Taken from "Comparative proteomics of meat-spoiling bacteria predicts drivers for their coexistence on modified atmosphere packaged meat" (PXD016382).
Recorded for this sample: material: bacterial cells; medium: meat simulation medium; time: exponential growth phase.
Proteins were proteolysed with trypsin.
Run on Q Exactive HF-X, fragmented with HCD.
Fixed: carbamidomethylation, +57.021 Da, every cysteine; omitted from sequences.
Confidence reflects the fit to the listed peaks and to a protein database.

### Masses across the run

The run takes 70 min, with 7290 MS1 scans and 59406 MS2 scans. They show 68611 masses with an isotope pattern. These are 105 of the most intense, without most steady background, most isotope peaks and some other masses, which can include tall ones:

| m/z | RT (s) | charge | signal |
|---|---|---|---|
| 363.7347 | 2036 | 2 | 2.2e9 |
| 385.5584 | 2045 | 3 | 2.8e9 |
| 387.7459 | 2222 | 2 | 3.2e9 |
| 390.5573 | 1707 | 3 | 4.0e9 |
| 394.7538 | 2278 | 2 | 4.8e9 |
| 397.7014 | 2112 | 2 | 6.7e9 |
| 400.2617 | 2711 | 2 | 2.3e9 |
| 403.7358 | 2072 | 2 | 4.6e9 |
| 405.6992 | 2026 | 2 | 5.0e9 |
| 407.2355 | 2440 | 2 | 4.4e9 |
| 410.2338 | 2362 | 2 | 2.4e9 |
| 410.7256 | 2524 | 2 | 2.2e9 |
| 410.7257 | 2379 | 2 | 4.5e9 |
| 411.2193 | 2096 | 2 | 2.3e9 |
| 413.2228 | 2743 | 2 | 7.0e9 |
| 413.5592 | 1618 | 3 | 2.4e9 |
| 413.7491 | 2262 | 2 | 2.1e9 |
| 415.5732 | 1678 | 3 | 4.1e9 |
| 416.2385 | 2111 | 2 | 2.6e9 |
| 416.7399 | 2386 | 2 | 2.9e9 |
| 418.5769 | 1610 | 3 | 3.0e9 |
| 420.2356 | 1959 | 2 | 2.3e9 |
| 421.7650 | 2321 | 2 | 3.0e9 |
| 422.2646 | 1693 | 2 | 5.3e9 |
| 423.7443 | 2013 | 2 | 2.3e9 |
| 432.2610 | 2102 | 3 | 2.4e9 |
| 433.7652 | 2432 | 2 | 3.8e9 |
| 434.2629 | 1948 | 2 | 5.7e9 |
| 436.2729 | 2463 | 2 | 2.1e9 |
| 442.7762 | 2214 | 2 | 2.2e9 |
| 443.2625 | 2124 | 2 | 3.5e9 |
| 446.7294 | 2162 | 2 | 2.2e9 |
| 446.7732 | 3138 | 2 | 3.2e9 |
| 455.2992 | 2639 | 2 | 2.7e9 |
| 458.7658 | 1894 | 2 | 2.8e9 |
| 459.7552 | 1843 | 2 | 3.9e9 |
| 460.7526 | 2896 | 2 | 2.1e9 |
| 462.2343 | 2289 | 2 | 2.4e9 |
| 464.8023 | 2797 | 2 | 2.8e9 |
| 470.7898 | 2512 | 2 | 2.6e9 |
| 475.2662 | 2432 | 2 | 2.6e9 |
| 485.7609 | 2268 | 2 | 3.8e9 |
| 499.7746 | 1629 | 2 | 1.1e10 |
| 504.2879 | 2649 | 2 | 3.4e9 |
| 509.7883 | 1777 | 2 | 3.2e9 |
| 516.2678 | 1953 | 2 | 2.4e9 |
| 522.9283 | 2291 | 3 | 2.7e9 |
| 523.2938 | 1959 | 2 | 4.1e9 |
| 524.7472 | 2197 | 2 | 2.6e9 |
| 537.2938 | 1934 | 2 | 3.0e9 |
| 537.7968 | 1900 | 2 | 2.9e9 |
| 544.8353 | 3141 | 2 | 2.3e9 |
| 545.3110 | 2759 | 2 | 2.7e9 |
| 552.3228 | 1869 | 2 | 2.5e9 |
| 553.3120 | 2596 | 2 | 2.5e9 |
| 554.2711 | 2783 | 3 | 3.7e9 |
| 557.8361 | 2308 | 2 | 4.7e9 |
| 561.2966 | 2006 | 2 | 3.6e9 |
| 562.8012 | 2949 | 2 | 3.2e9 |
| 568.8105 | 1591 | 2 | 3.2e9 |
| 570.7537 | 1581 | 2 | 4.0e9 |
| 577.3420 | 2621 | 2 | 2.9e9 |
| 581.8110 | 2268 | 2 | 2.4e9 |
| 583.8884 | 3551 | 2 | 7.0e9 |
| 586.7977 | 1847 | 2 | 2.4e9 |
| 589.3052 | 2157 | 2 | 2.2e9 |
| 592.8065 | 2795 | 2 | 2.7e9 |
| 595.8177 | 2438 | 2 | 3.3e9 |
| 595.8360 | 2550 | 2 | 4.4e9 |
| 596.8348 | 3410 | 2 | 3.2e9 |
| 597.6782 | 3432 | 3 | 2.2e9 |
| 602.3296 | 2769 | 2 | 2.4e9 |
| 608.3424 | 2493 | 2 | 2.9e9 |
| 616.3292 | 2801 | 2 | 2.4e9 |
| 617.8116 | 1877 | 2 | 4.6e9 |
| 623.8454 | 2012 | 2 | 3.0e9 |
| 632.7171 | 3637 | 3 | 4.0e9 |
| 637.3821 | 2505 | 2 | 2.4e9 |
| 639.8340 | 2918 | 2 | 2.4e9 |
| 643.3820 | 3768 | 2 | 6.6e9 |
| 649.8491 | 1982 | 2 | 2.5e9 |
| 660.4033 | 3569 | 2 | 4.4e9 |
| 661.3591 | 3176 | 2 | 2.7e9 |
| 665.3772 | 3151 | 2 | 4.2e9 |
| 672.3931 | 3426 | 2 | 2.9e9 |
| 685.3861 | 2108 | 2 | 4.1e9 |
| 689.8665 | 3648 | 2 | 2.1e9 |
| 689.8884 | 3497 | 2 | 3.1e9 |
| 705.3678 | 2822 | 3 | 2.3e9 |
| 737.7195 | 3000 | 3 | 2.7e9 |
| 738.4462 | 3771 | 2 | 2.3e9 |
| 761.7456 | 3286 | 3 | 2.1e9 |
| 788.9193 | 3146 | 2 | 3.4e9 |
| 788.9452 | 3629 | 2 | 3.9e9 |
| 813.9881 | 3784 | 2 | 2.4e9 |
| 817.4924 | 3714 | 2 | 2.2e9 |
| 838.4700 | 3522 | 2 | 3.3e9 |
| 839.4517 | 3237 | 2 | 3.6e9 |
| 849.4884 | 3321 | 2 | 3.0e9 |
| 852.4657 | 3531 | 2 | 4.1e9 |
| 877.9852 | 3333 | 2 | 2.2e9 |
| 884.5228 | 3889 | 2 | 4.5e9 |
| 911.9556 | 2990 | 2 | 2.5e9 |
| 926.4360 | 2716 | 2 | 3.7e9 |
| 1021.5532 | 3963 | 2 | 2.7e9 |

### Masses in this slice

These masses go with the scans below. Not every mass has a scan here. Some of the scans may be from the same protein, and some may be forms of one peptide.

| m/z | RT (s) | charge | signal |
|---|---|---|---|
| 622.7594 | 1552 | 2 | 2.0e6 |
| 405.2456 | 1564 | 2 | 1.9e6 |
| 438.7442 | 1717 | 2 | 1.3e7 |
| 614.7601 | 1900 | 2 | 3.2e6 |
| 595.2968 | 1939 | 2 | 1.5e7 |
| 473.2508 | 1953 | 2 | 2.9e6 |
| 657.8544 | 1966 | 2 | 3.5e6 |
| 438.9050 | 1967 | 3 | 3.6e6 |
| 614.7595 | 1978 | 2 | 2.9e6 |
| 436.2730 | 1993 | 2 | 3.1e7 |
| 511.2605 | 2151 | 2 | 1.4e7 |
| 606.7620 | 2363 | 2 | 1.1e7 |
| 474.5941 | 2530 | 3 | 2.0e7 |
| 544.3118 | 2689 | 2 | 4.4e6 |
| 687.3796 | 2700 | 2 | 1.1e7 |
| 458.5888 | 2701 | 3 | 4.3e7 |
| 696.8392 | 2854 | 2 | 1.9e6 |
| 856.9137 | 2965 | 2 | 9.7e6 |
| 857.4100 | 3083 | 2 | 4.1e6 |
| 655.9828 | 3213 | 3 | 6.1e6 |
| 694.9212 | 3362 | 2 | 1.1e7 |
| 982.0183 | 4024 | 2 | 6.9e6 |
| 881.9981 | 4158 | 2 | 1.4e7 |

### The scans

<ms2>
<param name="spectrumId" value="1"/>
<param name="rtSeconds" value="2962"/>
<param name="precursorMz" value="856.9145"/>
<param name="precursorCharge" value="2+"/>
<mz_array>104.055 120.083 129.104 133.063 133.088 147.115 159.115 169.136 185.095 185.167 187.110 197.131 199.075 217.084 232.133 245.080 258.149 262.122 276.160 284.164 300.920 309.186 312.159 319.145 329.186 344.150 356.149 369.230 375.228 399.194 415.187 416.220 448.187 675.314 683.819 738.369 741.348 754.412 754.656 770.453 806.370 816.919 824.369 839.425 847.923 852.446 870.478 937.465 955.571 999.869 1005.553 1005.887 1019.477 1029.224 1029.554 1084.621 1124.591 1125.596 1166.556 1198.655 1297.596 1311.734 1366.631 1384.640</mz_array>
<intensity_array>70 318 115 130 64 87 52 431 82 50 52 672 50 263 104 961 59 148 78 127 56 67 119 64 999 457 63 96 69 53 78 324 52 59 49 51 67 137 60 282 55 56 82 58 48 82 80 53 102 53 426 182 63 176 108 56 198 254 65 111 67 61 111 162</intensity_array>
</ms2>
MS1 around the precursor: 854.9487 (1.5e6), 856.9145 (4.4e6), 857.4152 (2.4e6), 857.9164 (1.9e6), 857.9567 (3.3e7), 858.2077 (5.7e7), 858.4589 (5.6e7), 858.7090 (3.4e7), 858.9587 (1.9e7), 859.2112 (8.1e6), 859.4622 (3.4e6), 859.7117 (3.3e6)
Best candidate: FNGELNKTDFMSPVN
Estimated confidence: 99%
Also possible: none found
Fragment matches: imm M 104.055, imm F 120.083, y1+ 133.063, y2+ 232.133, b2+ 262.122, int SPV 284.164, y3-NH3+ 312.159, b3+ 319.145, y3+ 329.186, y4-NH3+ 399.194, y4+ 416.220, b4+ 448.187, b6+ 675.314, b12-H2O++ 683.819, b13++ 741.348, b10+ 1166.556, b11+ 1297.596, b12-H2O+ 1366.631, b12+ 1384.640

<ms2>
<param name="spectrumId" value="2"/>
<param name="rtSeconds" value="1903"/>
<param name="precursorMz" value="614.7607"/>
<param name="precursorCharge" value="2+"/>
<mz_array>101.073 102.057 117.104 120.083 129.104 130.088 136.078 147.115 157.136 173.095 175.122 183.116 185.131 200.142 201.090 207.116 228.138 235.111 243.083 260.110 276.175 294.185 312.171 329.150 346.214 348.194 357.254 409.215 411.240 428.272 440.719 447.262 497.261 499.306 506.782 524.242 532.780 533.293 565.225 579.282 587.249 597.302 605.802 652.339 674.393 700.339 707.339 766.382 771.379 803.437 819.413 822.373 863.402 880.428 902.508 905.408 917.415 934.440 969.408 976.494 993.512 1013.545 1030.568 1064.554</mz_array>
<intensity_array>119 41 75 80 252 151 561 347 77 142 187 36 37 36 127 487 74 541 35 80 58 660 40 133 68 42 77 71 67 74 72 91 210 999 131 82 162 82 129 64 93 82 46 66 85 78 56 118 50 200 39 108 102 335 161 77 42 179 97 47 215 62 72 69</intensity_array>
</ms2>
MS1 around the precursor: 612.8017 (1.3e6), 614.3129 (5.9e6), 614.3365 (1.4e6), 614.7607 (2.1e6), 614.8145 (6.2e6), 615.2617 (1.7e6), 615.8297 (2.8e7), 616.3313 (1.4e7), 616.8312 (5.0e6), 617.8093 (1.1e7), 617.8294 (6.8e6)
Best candidate: VCM[Oxidation]DQCMIR
Estimated confidence: 90%
Also possible: none found
Fragment matches: imm Q 101.073, y1+ 175.122, b2+ 260.110, y8++ 565.225, y4+ 579.282, y5+ 707.339, y6+ 822.373, y7-CH4SO+ 905.408, y7+ 969.408
Likely co-fragmented peptide: YAINNKDDFK (2+), giving y1+ 147.115, b2+ 235.111, y2+ 294.185, b3+ 348.194, y3+ 409.215, y4+ 524.242, y5+ 652.339, y6+ 766.382, b7+ 819.413, y7+ 880.428, b8+ 934.440, y8+ 993.512, y9+ 1064.554

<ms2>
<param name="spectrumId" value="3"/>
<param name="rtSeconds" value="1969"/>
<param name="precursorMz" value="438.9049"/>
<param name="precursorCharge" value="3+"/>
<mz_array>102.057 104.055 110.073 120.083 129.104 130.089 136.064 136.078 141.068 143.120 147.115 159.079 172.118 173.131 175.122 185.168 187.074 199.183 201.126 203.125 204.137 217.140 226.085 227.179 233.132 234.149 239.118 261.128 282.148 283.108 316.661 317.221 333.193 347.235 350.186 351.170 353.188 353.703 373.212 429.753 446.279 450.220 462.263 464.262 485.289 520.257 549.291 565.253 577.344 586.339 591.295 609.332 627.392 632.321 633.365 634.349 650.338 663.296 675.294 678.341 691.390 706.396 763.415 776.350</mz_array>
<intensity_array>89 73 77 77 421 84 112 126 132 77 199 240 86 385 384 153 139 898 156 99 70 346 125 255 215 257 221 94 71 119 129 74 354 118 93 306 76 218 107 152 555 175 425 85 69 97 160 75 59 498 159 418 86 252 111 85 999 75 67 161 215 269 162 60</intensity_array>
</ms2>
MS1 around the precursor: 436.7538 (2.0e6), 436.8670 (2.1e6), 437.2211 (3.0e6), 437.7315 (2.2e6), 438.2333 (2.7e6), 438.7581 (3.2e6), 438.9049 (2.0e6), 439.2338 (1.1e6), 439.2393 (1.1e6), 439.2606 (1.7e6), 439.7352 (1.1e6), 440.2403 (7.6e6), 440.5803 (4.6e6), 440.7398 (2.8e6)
Best candidate: THPTTAPYLSAR
Estimated confidence: 99%
Also possible: none found
Fragment matches: imm H 110.073, imm Y 136.078, y1+ 175.122, b2+ 239.118, y3+ 333.193, y6++ 353.703, y4+ 446.279, b5-H2O+ 520.257, b6-H2O+ 591.295, y6+ 706.396

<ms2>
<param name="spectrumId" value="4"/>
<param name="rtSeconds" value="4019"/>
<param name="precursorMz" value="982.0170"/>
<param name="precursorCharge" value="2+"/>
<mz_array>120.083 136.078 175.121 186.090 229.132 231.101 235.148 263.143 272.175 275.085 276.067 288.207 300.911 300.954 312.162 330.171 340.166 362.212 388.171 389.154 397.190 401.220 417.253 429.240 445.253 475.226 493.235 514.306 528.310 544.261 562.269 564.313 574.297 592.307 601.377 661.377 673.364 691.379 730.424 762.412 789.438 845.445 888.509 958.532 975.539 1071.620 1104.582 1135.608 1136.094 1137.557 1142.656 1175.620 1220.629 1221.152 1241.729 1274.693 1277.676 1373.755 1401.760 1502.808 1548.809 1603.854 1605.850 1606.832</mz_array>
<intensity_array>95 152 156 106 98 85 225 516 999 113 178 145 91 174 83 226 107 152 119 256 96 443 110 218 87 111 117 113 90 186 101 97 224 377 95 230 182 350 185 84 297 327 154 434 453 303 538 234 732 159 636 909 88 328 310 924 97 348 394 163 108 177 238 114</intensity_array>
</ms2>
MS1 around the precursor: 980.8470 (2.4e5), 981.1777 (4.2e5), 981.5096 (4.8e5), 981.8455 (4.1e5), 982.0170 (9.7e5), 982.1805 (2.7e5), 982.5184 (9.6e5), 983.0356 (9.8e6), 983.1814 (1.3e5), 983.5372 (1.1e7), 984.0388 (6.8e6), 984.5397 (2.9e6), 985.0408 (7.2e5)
Best candidate: AGGATGFCVALLDEALELR
Estimated confidence: 99%
Also possible: none found
Fragment matches: imm F 120.083, y1+ 175.121, b3+ 186.090, y2+ 288.207, b5-H2O+ 340.166, b6-H2O+ 397.190, y3+ 417.253, b7-H2O+ 544.261, b7+ 562.269, y5+ 601.377, y6+ 730.424, y7+ 845.445, y8+ 958.532, y9+ 1071.620, y10+ 1142.656, y11+ 1241.729, y12+ 1401.760, y14+ 1605.850

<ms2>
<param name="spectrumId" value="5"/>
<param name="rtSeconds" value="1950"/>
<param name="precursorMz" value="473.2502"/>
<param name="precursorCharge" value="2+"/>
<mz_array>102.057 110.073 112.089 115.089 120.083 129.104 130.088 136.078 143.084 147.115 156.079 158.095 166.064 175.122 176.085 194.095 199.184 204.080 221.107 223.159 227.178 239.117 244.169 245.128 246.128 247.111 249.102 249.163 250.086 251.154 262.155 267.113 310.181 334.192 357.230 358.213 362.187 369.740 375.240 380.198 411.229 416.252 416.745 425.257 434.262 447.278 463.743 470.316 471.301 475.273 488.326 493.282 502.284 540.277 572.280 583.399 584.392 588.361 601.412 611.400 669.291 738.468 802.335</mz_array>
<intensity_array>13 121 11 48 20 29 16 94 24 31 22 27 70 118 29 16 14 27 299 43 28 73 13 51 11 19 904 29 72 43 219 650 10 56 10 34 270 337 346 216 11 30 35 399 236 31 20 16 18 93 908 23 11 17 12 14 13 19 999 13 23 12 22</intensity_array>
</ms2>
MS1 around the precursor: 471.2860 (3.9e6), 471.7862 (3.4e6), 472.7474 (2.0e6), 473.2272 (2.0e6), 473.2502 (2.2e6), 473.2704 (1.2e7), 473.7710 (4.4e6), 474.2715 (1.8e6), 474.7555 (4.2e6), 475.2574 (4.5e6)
Best candidate: QYIETYK selected as M+1
Estimated confidence: 45%
Also possible: none found
Fragment matches: y1-NH3+ 130.088, imm Y 136.078, y1+ 147.115, y2+ 310.181, y3+ 411.229, prec-H2O++ 463.743, y4+ 540.277

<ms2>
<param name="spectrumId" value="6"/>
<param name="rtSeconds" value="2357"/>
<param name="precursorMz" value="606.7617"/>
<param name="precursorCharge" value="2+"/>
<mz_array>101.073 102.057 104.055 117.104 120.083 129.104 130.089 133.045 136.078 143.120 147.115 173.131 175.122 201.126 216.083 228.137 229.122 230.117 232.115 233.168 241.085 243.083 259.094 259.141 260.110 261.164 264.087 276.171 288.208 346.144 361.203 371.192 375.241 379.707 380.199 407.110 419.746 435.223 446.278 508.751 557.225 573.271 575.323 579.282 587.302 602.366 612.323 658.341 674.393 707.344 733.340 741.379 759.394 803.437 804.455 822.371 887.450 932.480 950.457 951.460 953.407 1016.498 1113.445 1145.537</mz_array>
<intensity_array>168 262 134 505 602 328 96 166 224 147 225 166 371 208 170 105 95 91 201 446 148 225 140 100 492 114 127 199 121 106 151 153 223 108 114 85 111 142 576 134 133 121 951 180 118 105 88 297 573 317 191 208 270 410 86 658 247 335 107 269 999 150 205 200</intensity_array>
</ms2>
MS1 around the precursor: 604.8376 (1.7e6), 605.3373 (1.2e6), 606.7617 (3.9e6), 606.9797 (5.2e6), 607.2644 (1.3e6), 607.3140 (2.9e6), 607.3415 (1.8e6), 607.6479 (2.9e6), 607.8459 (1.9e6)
Relative to scan 2, the neutral mass is about 16.00 Da lighter. Recurring here: that scan's b2+, y1+, y4+, y5+ and y6+. Moved by the same mass, divided by the ion's charge: that scan's y7+ to 953.407, y8++ to 557.225.
Best candidate: VCMDQCMIR
Estimated confidence: 99%
Also possible: none found
Fragment matches: imm Q 101.073, imm M 104.055, imm C(cam) 133.045, y1+ 175.122, a2+ 232.115, b2+ 260.110, y2+ 288.208, int CMD 407.110, y8++ 557.225, y4+ 579.282, y5+ 707.344, y6+ 822.371, y7+ 953.407, y8+ 1113.445
Likely co-fragmented peptide: FGRPEATQEEVEAVTR (3+), giving y2+ 276.171, b3+ 361.203, y3+ 375.241, y4+ 446.278, y5+ 575.323, b5+ 587.302, b6+ 658.341, y6+ 674.393, b7+ 759.394, y7+ 803.437, b8+ 887.450, y8+ 932.480, b9+ 1016.498, b10+ 1145.537

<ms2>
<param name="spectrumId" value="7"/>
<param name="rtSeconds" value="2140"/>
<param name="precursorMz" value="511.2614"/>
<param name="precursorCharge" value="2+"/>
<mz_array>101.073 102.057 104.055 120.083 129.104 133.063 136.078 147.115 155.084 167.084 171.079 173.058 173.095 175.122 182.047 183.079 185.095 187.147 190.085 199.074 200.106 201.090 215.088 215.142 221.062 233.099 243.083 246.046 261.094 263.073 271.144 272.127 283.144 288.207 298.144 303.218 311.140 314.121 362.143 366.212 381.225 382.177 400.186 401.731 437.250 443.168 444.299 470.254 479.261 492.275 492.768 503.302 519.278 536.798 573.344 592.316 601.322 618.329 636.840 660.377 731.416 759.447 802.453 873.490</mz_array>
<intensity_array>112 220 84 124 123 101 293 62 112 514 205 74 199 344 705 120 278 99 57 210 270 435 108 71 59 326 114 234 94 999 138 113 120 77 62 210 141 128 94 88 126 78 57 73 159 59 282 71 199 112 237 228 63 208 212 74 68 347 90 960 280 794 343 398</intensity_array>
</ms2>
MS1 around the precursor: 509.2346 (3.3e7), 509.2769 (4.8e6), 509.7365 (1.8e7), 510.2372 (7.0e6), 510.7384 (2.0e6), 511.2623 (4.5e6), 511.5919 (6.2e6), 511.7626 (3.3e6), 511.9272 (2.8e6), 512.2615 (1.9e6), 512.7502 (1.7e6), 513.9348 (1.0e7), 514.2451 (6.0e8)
Best candidate: DM[Oxidation]VSEGVLR
Estimated confidence: 99%
Also possible: none found
Fragment matches: imm E 102.057, imm M 104.055, y1+ 175.122, b2-CH4SO+ 199.074, b2+ 263.073, y2+ 288.207, b3-CH4SO+ 298.144, b3+ 362.143, y4+ 444.299, prec-CH4SO++ 479.261, y5+ 573.344, y6+ 660.377, y7+ 759.447
Likely co-fragmented peptide: EMAEAQAALDAEKR (3+), giving b2+ 261.094, y2+ 303.218, y4+ 503.302, y5+ 618.329, y6+ 731.416, y7+ 802.453, y8+ 873.490

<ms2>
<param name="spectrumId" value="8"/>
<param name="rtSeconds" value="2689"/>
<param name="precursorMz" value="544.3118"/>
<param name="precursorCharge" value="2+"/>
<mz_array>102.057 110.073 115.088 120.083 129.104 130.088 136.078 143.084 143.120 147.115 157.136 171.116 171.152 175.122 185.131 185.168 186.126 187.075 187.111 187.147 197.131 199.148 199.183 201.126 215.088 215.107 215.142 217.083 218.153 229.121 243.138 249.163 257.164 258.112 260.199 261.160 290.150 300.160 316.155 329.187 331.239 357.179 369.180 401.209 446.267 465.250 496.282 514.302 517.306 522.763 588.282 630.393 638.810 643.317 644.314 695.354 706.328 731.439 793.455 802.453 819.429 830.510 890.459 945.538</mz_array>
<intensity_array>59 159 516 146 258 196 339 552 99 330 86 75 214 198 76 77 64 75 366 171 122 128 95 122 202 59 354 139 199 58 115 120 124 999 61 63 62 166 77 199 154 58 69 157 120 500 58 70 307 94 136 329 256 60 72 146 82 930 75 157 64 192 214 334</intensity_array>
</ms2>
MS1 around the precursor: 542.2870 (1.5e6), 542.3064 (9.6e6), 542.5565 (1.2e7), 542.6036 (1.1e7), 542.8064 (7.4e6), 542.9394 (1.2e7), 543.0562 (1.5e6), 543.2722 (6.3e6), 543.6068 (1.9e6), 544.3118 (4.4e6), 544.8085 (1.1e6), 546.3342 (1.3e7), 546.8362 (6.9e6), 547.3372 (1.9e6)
Best candidate: AADVTIADIAK
Estimated confidence: 99%
Also possible: none found
Fragment matches: a2+ 115.088, y1-H2O+ 129.104, y1-NH3+ 130.088, b2+ 143.084, y1+ 147.115, int IA-CO 157.136, int IA 185.131, int AD 187.075, int DV-CO 187.111, int TI-CO 187.147, int TI-H2O 197.131, y2-NH3+ 201.126, int DV 215.107, int TI 215.142, y2+ 218.153, int DI 229.121, b3+ 258.112, int IAD 300.160, int DVT 316.155, a4+ 329.187, y3+ 331.239, b4+ 357.179, int TIAD 401.209, y4+ 446.267, y5+ 517.306, y6+ 630.393, y7+ 731.439, y8+ 830.510, y9+ 945.538

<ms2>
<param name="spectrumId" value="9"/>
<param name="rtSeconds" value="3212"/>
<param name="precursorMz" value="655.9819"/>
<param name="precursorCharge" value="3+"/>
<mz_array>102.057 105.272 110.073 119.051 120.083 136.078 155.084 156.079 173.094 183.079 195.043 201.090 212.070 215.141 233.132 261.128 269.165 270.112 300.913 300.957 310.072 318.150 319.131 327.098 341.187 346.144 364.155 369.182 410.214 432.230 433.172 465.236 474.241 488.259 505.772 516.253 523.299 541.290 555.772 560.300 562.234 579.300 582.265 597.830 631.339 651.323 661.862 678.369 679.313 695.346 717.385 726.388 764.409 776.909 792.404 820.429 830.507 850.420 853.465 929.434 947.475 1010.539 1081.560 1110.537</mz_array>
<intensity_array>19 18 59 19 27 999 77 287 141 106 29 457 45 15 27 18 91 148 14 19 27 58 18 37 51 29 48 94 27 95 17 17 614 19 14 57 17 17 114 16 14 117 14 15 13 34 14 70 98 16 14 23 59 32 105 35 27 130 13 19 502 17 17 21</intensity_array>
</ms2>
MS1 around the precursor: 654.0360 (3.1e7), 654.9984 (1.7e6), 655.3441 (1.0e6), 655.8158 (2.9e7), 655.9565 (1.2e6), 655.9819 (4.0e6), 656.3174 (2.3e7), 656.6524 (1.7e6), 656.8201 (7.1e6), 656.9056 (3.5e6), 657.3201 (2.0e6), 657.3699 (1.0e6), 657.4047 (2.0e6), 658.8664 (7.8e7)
Best candidate: N[Ammonia-loss]NDSTEQIAHELAHTFR
Estimated confidence: 20%
Also possible: NN[Ammonia-loss]DSTEQIAHELAHTFR (confidence 20%)
These differ only in where the modification sits.
Fragment matches under the best match: imm E 102.057, imm H 110.073, imm F 120.083, b2-NH3+ 195.043, b2+ 212.070, b3-NH3+ 310.072, b3+ 327.098, y8++ 505.772, y9++ 541.290, y4+ 560.300, y10++ 597.830, y5+ 631.339, y11++ 661.862, y12-H2O++ 717.385, y12++ 726.388, y13++ 776.909, y14++ 820.429, y8+ 1010.539, y9+ 1081.560

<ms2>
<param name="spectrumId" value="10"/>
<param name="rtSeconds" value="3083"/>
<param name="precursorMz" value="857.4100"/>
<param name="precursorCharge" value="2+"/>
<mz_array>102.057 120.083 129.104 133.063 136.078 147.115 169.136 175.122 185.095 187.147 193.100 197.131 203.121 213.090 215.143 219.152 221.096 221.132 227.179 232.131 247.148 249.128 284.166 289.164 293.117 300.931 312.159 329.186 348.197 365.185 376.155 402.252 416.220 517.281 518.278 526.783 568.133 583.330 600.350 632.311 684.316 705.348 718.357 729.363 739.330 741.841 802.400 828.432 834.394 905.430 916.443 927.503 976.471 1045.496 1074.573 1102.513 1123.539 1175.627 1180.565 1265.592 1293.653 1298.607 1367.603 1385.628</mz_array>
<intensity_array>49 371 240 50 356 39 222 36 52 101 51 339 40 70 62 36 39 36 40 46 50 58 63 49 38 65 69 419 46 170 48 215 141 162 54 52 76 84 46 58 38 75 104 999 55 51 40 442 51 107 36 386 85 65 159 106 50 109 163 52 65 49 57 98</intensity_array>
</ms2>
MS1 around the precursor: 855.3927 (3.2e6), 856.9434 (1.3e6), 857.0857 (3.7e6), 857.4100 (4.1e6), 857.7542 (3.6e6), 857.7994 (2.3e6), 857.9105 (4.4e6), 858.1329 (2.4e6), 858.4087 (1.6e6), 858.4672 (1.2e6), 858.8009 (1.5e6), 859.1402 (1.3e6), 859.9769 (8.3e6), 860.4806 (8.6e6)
Best candidate: FN[Deamidated]GELNKTDFMSPVN
Estimated confidence: 30%
Also possible: none found
Fragment matches: imm E 102.057, imm F 120.083, y1+ 133.063, y2+ 232.131, y3-NH3+ 312.159, y3+ 329.186, y4+ 416.220, b12-H2O++ 684.316, b13++ 741.841, b12-H2O+ 1367.603, b12+ 1385.628

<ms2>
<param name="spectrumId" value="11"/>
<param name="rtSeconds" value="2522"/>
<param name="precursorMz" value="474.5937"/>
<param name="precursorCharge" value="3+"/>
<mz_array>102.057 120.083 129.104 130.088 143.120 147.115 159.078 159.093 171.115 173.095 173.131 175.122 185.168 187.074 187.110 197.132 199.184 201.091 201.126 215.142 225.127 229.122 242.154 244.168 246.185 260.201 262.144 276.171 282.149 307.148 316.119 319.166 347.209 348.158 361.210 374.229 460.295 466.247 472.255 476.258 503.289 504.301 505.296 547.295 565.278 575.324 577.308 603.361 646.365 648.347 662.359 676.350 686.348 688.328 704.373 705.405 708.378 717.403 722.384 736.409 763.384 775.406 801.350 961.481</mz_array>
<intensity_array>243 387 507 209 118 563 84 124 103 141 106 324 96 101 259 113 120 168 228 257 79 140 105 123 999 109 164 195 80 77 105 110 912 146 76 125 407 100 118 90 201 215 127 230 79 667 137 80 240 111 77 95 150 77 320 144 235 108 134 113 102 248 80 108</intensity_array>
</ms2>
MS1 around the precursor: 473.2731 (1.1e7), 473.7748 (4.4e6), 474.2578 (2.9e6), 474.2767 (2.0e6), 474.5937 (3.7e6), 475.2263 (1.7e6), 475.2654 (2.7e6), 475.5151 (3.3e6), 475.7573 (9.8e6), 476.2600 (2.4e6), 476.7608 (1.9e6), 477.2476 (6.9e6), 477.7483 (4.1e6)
Best candidate: AKFEAVAEDIATR selected as M+1
Estimated confidence: 90%
Also possible: none found
Fragment matches: imm E 102.057, imm F 120.083, y1+ 175.122, int AVA 242.154, y2+ 276.171, int AED 316.119, b3+ 347.209, int FEA 348.158, y4+ 460.295, b4+ 476.258, b5+ 547.295, y5+ 575.324, b6+ 646.365, y6+ 704.373, b7+ 717.403, y7+ 775.406, b9+ 961.481

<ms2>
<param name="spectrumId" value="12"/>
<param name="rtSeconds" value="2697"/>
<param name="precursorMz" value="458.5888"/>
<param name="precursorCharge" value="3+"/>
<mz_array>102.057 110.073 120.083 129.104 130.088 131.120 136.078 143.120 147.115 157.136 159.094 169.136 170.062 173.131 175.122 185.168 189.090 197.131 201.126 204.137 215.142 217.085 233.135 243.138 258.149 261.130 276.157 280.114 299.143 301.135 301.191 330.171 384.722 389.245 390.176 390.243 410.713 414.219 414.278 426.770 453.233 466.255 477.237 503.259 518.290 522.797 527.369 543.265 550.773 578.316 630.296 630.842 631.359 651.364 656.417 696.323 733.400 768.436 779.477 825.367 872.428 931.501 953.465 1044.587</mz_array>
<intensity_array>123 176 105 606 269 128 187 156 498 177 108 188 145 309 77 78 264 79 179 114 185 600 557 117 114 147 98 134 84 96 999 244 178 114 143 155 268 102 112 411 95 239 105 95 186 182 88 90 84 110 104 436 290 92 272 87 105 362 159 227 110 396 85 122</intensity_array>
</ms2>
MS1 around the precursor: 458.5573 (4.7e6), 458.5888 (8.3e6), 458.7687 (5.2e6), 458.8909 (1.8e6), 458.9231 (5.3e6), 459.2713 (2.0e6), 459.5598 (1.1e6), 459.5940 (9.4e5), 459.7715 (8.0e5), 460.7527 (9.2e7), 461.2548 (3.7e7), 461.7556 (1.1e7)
Best candidate: ISEIYHIELEK
Estimated confidence: 99%
Also possible: none found
Fragment matches: imm E 102.057, imm H 110.073, y1-H2O+ 129.104, y1-NH3+ 130.088, imm Y 136.078, y1+ 147.115, a2+ 173.131, b2+ 201.126, y2-H2O+ 258.149, y2+ 276.157, b3+ 330.171, y6++ 384.722, y3+ 389.245, int IYH 414.219, y7++ 466.255, y4+ 518.290, y8++ 522.797, int EIYH 543.265, y9-H2O++ 578.316, y10++ 630.842, y6+ 768.436, y7+ 931.501, y8+ 1044.587
Likely co-fragmented peptide: M[Oxidation]IELLPGK (2+), giving y2+ 204.137, b2+ 261.130, y3+ 301.191, b3+ 390.176, y4+ 414.278, b4+ 503.259

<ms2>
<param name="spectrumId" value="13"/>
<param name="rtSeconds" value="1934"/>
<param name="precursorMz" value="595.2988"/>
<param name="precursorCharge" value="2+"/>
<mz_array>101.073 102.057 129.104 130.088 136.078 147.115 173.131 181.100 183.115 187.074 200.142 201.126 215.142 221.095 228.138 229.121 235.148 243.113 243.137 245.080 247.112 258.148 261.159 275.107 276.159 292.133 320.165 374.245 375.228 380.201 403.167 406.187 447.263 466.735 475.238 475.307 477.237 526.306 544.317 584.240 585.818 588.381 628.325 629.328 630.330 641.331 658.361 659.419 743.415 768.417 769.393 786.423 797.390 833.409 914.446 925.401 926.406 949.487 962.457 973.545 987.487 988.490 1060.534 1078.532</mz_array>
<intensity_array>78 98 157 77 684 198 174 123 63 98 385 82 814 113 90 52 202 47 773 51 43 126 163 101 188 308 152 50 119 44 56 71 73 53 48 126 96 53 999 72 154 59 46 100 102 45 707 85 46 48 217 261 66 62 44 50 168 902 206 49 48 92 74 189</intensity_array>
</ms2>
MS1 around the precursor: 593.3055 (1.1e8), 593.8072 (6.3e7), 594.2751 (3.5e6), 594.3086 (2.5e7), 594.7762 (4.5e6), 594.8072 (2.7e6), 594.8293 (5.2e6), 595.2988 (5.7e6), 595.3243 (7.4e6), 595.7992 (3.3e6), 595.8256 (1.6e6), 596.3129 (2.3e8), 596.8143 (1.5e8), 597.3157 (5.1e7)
Best candidate: NIEENISNEK
Estimated confidence: 90%
Also possible: none found
Fragment matches: imm E 102.057, y1-H2O+ 129.104, y1-NH3+ 130.088, y1+ 147.115, a2+ 200.142, b2+ 228.138, y2-H2O+ 258.148, y2+ 276.159, y4+ 477.237, y7+ 833.409, y8+ 962.457

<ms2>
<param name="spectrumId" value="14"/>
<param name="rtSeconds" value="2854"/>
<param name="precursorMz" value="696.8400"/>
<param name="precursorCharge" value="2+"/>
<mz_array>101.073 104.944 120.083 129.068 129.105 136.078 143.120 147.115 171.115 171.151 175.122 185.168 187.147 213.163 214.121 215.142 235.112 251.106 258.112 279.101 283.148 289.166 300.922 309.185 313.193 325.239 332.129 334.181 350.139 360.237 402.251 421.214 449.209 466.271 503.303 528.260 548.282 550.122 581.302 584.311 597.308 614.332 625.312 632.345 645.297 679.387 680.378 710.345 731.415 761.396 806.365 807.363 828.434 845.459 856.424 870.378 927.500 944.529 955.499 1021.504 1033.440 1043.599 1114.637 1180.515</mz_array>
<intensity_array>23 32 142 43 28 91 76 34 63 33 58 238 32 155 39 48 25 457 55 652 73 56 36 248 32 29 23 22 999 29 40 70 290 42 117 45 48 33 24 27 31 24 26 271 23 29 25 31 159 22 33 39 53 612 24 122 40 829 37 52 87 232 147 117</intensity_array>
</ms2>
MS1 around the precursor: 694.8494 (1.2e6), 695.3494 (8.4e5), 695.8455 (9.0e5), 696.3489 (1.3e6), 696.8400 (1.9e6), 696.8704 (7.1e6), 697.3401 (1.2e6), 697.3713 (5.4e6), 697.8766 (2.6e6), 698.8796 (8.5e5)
Best candidate: LVFYCEDGYVK
Estimated confidence: 90%
Also possible: none found
Fragment matches: imm F 120.083, y1-H2O+ 129.105, imm Y 136.078, y1+ 147.115, a2+ 185.168, b2+ 213.163, b3+ 360.237, y4+ 466.271, y5+ 581.302, y6+ 710.345, y7+ 870.378, y8+ 1033.440, y9+ 1180.515
Likely co-fragmented peptide: DYAVVNVETLNR (2+), giving y1+ 175.122, b2+ 279.101, y2+ 289.166, b3+ 350.139, y3+ 402.251, b4+ 449.209, y4+ 503.303, b5+ 548.282, y5+ 632.345, y6+ 731.415, b7+ 761.396, y7+ 845.459, y8+ 944.529, y9+ 1043.599, y10+ 1114.637

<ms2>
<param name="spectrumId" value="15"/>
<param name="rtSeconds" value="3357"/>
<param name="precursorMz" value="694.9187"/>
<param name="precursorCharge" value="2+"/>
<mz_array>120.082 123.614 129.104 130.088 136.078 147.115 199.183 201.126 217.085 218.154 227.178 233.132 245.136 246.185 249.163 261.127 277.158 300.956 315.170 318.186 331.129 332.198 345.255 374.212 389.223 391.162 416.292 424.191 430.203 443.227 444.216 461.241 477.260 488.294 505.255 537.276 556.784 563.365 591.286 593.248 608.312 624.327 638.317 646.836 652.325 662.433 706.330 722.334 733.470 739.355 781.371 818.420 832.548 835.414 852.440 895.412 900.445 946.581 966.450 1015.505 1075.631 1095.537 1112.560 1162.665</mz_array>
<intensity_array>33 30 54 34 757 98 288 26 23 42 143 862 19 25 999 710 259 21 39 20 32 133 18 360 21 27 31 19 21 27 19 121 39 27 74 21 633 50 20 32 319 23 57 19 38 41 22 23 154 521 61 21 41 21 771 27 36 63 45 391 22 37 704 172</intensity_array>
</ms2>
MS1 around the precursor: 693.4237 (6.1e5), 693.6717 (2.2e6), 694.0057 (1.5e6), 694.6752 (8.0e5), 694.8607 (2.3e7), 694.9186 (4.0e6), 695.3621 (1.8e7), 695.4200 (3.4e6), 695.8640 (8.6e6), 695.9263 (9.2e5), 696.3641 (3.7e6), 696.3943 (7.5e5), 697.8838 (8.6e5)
Best candidate: ILSENVAVFAVVK
Estimated confidence: 90%
Also possible: none found
Fragment matches: imm F 120.082, y1-H2O+ 129.104, y1-NH3+ 130.088, y1+ 147.115, a2+ 199.183, b2+ 227.178, y2+ 246.185, y3+ 345.255, y4+ 416.292, y5+ 563.365, y6+ 662.433, y7+ 733.470, y8+ 832.548, y9+ 946.581, y10+ 1075.631, y11+ 1162.665
Likely co-fragmented peptide: IYPYLMFENAK (2+), giving y2+ 218.154, b2+ 277.158, y3+ 332.198, b3+ 374.212, y4+ 461.241, b4+ 537.276, y5+ 608.312, y6+ 739.355, y7+ 852.440, y8+ 1015.505, y9+ 1112.560

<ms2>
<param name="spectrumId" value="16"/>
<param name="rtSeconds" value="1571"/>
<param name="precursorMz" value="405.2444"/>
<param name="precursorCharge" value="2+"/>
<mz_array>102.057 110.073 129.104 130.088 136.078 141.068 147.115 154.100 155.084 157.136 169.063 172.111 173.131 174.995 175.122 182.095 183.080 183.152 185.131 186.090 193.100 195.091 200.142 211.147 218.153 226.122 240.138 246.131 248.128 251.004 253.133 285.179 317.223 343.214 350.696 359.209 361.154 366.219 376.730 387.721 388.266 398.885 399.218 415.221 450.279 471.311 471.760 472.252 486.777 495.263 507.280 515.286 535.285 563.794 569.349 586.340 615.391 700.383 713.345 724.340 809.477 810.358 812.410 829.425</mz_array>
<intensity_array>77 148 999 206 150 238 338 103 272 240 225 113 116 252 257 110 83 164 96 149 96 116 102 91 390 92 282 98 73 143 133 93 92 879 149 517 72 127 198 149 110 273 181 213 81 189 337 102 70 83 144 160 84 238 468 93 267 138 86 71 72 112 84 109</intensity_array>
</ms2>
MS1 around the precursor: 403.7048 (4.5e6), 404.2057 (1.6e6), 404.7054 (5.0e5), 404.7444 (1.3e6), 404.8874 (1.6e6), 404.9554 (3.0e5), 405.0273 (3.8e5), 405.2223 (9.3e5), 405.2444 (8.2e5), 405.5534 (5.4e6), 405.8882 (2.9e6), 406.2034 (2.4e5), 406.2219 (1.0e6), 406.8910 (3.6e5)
Best candidate: GHGAVAVAK
Estimated confidence: 80%
Also possible: none found
Fragment matches: imm H 110.073, y1-H2O+ 129.104, y1-NH3+ 130.088, y1+ 147.115, b2+ 195.091, y2-H2O+ 200.142, y2+ 218.153, y3+ 317.223, y8++ 376.730, y7+ 615.391, prec+ 809.477

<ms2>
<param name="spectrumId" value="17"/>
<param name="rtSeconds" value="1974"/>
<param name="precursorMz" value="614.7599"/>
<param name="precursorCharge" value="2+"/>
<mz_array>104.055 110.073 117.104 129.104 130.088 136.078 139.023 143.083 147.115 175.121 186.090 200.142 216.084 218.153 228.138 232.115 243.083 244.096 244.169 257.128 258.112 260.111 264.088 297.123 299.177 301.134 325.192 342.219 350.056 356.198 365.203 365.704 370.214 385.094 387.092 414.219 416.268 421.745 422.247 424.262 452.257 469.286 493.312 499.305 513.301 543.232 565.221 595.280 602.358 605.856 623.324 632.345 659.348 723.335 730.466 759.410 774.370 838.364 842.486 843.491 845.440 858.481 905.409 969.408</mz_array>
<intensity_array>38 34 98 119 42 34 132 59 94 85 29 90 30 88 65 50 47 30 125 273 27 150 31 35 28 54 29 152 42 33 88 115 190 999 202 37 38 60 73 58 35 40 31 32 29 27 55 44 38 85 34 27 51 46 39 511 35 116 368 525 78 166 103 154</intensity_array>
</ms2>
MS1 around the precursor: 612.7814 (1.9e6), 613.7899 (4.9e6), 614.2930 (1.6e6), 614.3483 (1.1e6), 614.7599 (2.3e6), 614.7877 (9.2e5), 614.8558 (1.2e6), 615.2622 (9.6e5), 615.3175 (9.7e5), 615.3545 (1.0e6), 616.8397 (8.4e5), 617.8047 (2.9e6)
Same precursor as scan 2. A modification may sit on another residue here, which would move the fragments between the two sites. The peaks in common include that scan's b2+, y1+, y7+ and y8++.
Best candidate: VCMDQCM[Oxidation]IR
Estimated confidence: 90%
Also possible: none found
Fragment matches: imm M 104.055, y1+ 175.121, a2+ 232.115, b2+ 260.111, y8++ 565.221, y4+ 595.280, y5+ 723.335, y6-CH4SO+ 774.370, y6+ 838.364, y7-CH4SO+ 905.409, y7+ 969.408

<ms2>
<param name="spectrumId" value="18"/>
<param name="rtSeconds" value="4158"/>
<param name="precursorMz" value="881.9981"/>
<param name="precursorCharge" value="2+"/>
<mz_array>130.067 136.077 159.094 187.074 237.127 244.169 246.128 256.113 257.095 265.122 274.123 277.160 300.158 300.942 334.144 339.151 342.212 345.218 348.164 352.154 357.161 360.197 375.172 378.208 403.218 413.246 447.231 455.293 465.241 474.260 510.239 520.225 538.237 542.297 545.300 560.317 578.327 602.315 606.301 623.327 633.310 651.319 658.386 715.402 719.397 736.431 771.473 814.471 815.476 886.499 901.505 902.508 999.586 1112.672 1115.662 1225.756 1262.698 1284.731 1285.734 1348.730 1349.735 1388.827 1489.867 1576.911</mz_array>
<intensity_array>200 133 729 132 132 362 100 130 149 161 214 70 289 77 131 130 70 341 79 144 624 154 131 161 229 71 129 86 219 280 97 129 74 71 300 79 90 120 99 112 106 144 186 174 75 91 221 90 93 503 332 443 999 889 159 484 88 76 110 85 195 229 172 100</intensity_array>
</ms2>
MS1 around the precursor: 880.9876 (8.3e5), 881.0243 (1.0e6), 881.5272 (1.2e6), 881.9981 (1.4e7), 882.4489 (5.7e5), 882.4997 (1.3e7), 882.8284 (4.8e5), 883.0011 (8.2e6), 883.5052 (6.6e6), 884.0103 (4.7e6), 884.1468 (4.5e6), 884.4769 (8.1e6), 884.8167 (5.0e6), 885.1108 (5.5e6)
Best candidate: WSTYLILDLLAETPK
Estimated confidence: 99%
Also possible: none found
Fragment matches: imm Y 136.077, imm W 159.094, int TY-CO 237.127, y2+ 244.169, a2+ 246.128, b2-H2O+ 256.113, int TY 265.122, b2+ 274.123, int YL 277.160, int STY-H2O 334.144, y3+ 345.218, int STY 352.154, b3-H2O+ 357.161, int TYL-H2O 360.197, b3+ 375.172, int TYL 378.208, int LILD 455.293, int STYL 465.241, y4+ 474.260, a4+ 510.239, b4-H2O+ 520.225, b4+ 538.237, y5+ 545.300, a5+ 623.327, b5-H2O+ 633.310, b5+ 651.319, y6+ 658.386, y13-H2O++ 736.431, y7+ 771.473, y8+ 886.499, y9+ 999.586, y10+ 1112.672, y11+ 1225.756, y12+ 1388.827, y13+ 1489.867, y14+ 1576.911
Likely co-fragmented peptide: EGLLSM[Oxidation]LVSVLQAPMR (2+), giving b2+ 187.074, b3+ 300.158, y3+ 403.218, b4+ 413.246, y5+ 602.315, y6+ 715.402, y7+ 814.471, y8+ 901.505

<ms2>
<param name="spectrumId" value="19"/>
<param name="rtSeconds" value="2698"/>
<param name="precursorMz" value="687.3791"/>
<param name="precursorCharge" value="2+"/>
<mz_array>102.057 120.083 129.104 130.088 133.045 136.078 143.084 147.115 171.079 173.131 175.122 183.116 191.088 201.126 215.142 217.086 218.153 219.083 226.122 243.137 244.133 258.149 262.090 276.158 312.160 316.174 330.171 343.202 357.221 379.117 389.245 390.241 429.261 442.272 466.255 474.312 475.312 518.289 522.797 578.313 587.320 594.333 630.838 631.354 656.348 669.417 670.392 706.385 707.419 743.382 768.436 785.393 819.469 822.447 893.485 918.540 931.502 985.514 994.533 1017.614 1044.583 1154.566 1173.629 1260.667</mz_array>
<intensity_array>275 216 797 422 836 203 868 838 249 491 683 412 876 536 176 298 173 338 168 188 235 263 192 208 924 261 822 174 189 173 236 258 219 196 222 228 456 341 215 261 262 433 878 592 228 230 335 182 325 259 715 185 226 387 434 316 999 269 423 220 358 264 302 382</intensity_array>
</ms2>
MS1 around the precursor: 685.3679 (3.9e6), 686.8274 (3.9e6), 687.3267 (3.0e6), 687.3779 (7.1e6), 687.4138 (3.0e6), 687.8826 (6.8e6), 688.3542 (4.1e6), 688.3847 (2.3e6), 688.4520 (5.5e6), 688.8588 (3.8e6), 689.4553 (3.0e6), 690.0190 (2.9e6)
The same neutral mass as scan 12, in a different charge state and at about the same time. Recurring here: scan 12's y3+, y4+, y6+, y7+, y7++, y8+, y8++ and y10++.
Best candidate: ISEIYHIELEK
Estimated confidence: 99%
Also possible: none found
Fragment matches: imm E 102.057, y1-H2O+ 129.104, y1-NH3+ 130.088, imm Y 136.078, y1+ 147.115, a2+ 173.131, b2-H2O+ 183.116, b2+ 201.126, int EI-CO 215.142, int SE 217.086, int EI 243.137, y2-H2O+ 258.149, y2+ 276.158, b3-H2O+ 312.160, b3+ 330.171, y3+ 389.245, y7++ 466.255, y4+ 518.289, y8++ 522.797, y9-H2O++ 578.313, y9++ 587.320, y10++ 630.838, b6+ 743.382, y6+ 768.436, y7+ 931.502, b8+ 985.514, y8+ 1044.583, y9+ 1173.629, y10+ 1260.667
Likely co-fragmented peptide: DKLVVLTGLSGSGK (2+), giving b2+ 244.133, b3+ 357.221, y8+ 706.385, y9+ 819.469, y10+ 918.540, y11+ 1017.614

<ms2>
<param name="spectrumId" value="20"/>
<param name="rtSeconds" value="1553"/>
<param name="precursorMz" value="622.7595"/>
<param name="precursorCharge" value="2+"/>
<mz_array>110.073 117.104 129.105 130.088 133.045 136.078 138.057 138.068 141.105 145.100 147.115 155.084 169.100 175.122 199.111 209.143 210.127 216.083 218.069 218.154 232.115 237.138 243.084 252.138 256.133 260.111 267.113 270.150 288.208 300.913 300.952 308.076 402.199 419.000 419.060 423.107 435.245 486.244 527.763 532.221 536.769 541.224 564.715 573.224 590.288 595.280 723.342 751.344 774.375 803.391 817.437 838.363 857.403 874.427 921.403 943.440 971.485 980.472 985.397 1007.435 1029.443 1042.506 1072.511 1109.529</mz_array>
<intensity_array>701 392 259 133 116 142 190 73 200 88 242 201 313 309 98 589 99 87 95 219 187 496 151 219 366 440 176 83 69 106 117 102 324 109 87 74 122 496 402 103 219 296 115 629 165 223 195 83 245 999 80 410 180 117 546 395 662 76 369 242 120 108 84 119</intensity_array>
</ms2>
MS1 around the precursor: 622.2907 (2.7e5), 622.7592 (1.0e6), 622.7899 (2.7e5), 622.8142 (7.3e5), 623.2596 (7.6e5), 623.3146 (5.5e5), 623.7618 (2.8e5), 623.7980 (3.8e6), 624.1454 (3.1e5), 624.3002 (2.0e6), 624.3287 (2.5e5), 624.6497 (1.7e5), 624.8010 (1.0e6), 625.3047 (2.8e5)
Compared with scan 2, the neutral mass is about 16.00 Da heavier. Recurring here: scan 2's b2+ and y1+. Shifted by that mass, divided by the ion's charge: that scan's y4+ to 595.280, y5+ to 723.342, y6+ to 838.363, y7+ to 985.397, y8++ to 573.224.
Best candidate: VCM[Oxidation]DQCM[Oxidation]IR
Estimated confidence: 99%
Also possible: none found
Fragment matches: imm C(cam) 133.045, y1+ 175.122, a2+ 232.115, b2+ 260.111, y2+ 288.208, y3+ 435.245, y8-CH4SO++ 541.224, y8-NH3++ 564.715, y8++ 573.224, y4+ 595.280, y5+ 723.342, y6-CH4SO+ 774.375, y6+ 838.363, y7-CH4SO+ 921.403, y7+ 985.397

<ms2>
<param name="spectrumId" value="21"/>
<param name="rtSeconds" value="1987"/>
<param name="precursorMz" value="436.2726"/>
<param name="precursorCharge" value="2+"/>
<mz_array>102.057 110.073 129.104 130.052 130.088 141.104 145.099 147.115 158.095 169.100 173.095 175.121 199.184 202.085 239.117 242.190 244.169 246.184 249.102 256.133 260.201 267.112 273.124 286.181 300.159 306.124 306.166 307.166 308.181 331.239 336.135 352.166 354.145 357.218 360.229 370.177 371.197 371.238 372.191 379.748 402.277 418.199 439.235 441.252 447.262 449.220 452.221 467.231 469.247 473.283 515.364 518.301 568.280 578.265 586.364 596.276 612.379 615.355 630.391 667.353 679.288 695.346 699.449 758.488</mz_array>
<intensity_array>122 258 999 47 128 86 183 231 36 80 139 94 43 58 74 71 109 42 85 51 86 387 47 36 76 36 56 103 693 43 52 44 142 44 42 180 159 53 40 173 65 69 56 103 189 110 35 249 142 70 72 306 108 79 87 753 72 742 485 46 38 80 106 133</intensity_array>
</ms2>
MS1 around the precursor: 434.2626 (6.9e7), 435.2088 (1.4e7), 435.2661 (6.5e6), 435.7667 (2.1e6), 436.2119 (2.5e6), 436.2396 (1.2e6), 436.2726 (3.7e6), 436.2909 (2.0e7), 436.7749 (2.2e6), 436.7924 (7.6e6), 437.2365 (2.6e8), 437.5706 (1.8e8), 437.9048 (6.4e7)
Best candidate: TALITQPK
Estimated confidence: 90%
Also possible: none found
Fragment matches: y1-H2O+ 129.104, y1-NH3+ 130.088, a2+ 145.099, y1+ 147.115, b2+ 173.095, y2+ 244.169, b3+ 286.181, y4+ 473.283, y5+ 586.364, y6+ 699.449
Likely co-fragmented peptide: HESLEVPASNVK (3+), giving y2+ 246.184, b2+ 267.112, b3+ 354.145, y3+ 360.229, y4+ 447.262, b4+ 467.231, y5+ 518.301, b5+ 596.276, y6+ 615.355, b6+ 695.346

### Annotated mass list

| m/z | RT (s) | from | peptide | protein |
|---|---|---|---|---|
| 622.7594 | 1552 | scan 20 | VCM[Oxidation]DQCM[Oxidation]IR | Alanine racemase (A0A1D2LLD6) |
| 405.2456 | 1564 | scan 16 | GHGAVAVAK (uncertain) | Alanine racemase (A0A1D2LLD6), if the peptide is right |
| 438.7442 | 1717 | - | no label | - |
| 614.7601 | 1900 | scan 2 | VCM[Oxidation]DQCMIR | Alanine racemase (A0A1D2LLD6) |
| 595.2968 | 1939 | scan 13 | NIEENISNEK | Alanine racemase (A0A1D2LLD6) |
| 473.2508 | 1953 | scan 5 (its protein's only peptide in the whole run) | QYIETYK selected as M+1 (only a guess) | Uncharacterized protein (A0A1D2K4U7), if the peptide is right (rests on one peptide) |
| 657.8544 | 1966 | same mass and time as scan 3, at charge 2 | THPTTAPYLSAR | walI |
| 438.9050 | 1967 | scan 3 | THPTTAPYLSAR | walI |
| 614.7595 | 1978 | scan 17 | VCMDQCM[Oxidation]IR | Alanine racemase (A0A1D2LLD6) |
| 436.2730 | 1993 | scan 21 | TALITQPK | Alanine racemase (A0A1D2LLD6) |
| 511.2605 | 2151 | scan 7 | DM[Oxidation]VSEGVLR | Putative transcriptional regulator (MarR family) (A0A1D2LNV3) |
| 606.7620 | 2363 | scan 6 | VCMDQCMIR | Alanine racemase (A0A1D2LLD6) |
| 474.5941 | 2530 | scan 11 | AKFEAVAEDIATR selected as M+1 | secA |
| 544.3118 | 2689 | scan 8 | AADVTIADIAK | Low specificity L-threonine aldolase (A0A1D2LK26) |
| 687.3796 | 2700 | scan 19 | ISEIYHIELEK | Putative transcriptional regulator (MarR family) (A0A1D2LNV3) |
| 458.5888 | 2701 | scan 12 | ISEIYHIELEK | Putative transcriptional regulator (MarR family) (A0A1D2LNV3) |
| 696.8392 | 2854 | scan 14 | LVFYCEDGYVK | walI |
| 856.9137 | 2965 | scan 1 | FNGELNKTDFMSPVN | Putative transcriptional regulator (MarR family) (A0A1D2LNV3) |
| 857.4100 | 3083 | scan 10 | FN[Deamidated]GELNKTDFMSPVN (only a guess) | Putative transcriptional regulator (MarR family) (A0A1D2LNV3), if the peptide is right |
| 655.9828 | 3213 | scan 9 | N[Ammonia-loss]NDSTEQIAHELAHTFR (only a guess) | Putative transcriptional regulator (MarR family) (A0A1D2LNV3), if the peptide is right |
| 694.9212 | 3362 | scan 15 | ILSENVAVFAVVK | Alanine racemase (A0A1D2LLD6) |
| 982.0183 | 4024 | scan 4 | AGGATGFCVALLDEALELR | Alanine racemase (A0A1D2LLD6) |
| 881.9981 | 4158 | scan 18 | WSTYLILDLLAETPK | Putative transcriptional regulator (MarR family) (A0A1D2LNV3) |

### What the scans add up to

- Scans 1, 7, 12, 18 and 19: 4 peptides of Putative transcriptional regulator (MarR family) (BTBSAS_280001, A0A1D2LNV3). These scans cover residues 39-53, 59-69, 76-84 and 140-154 of its 154 residues. Scans 9 and 10 may belong here too.
- Scans 2, 4, 6, 13, 15, 17, 20 and 21: 5 peptides of Alanine racemase (CNY62_09360, A0A1D2LLD6). These scans cover residues 17-26, 28-40, 57-75, 191-198 and 312-320 of its 371 residues. Scan 16 may belong here too.
- Scans 3 and 14: 2 peptides of Putative regulator of WalRK (walI, A0A1D2K426). These scans cover residues 60-71 and 160-170 of its 271 residues.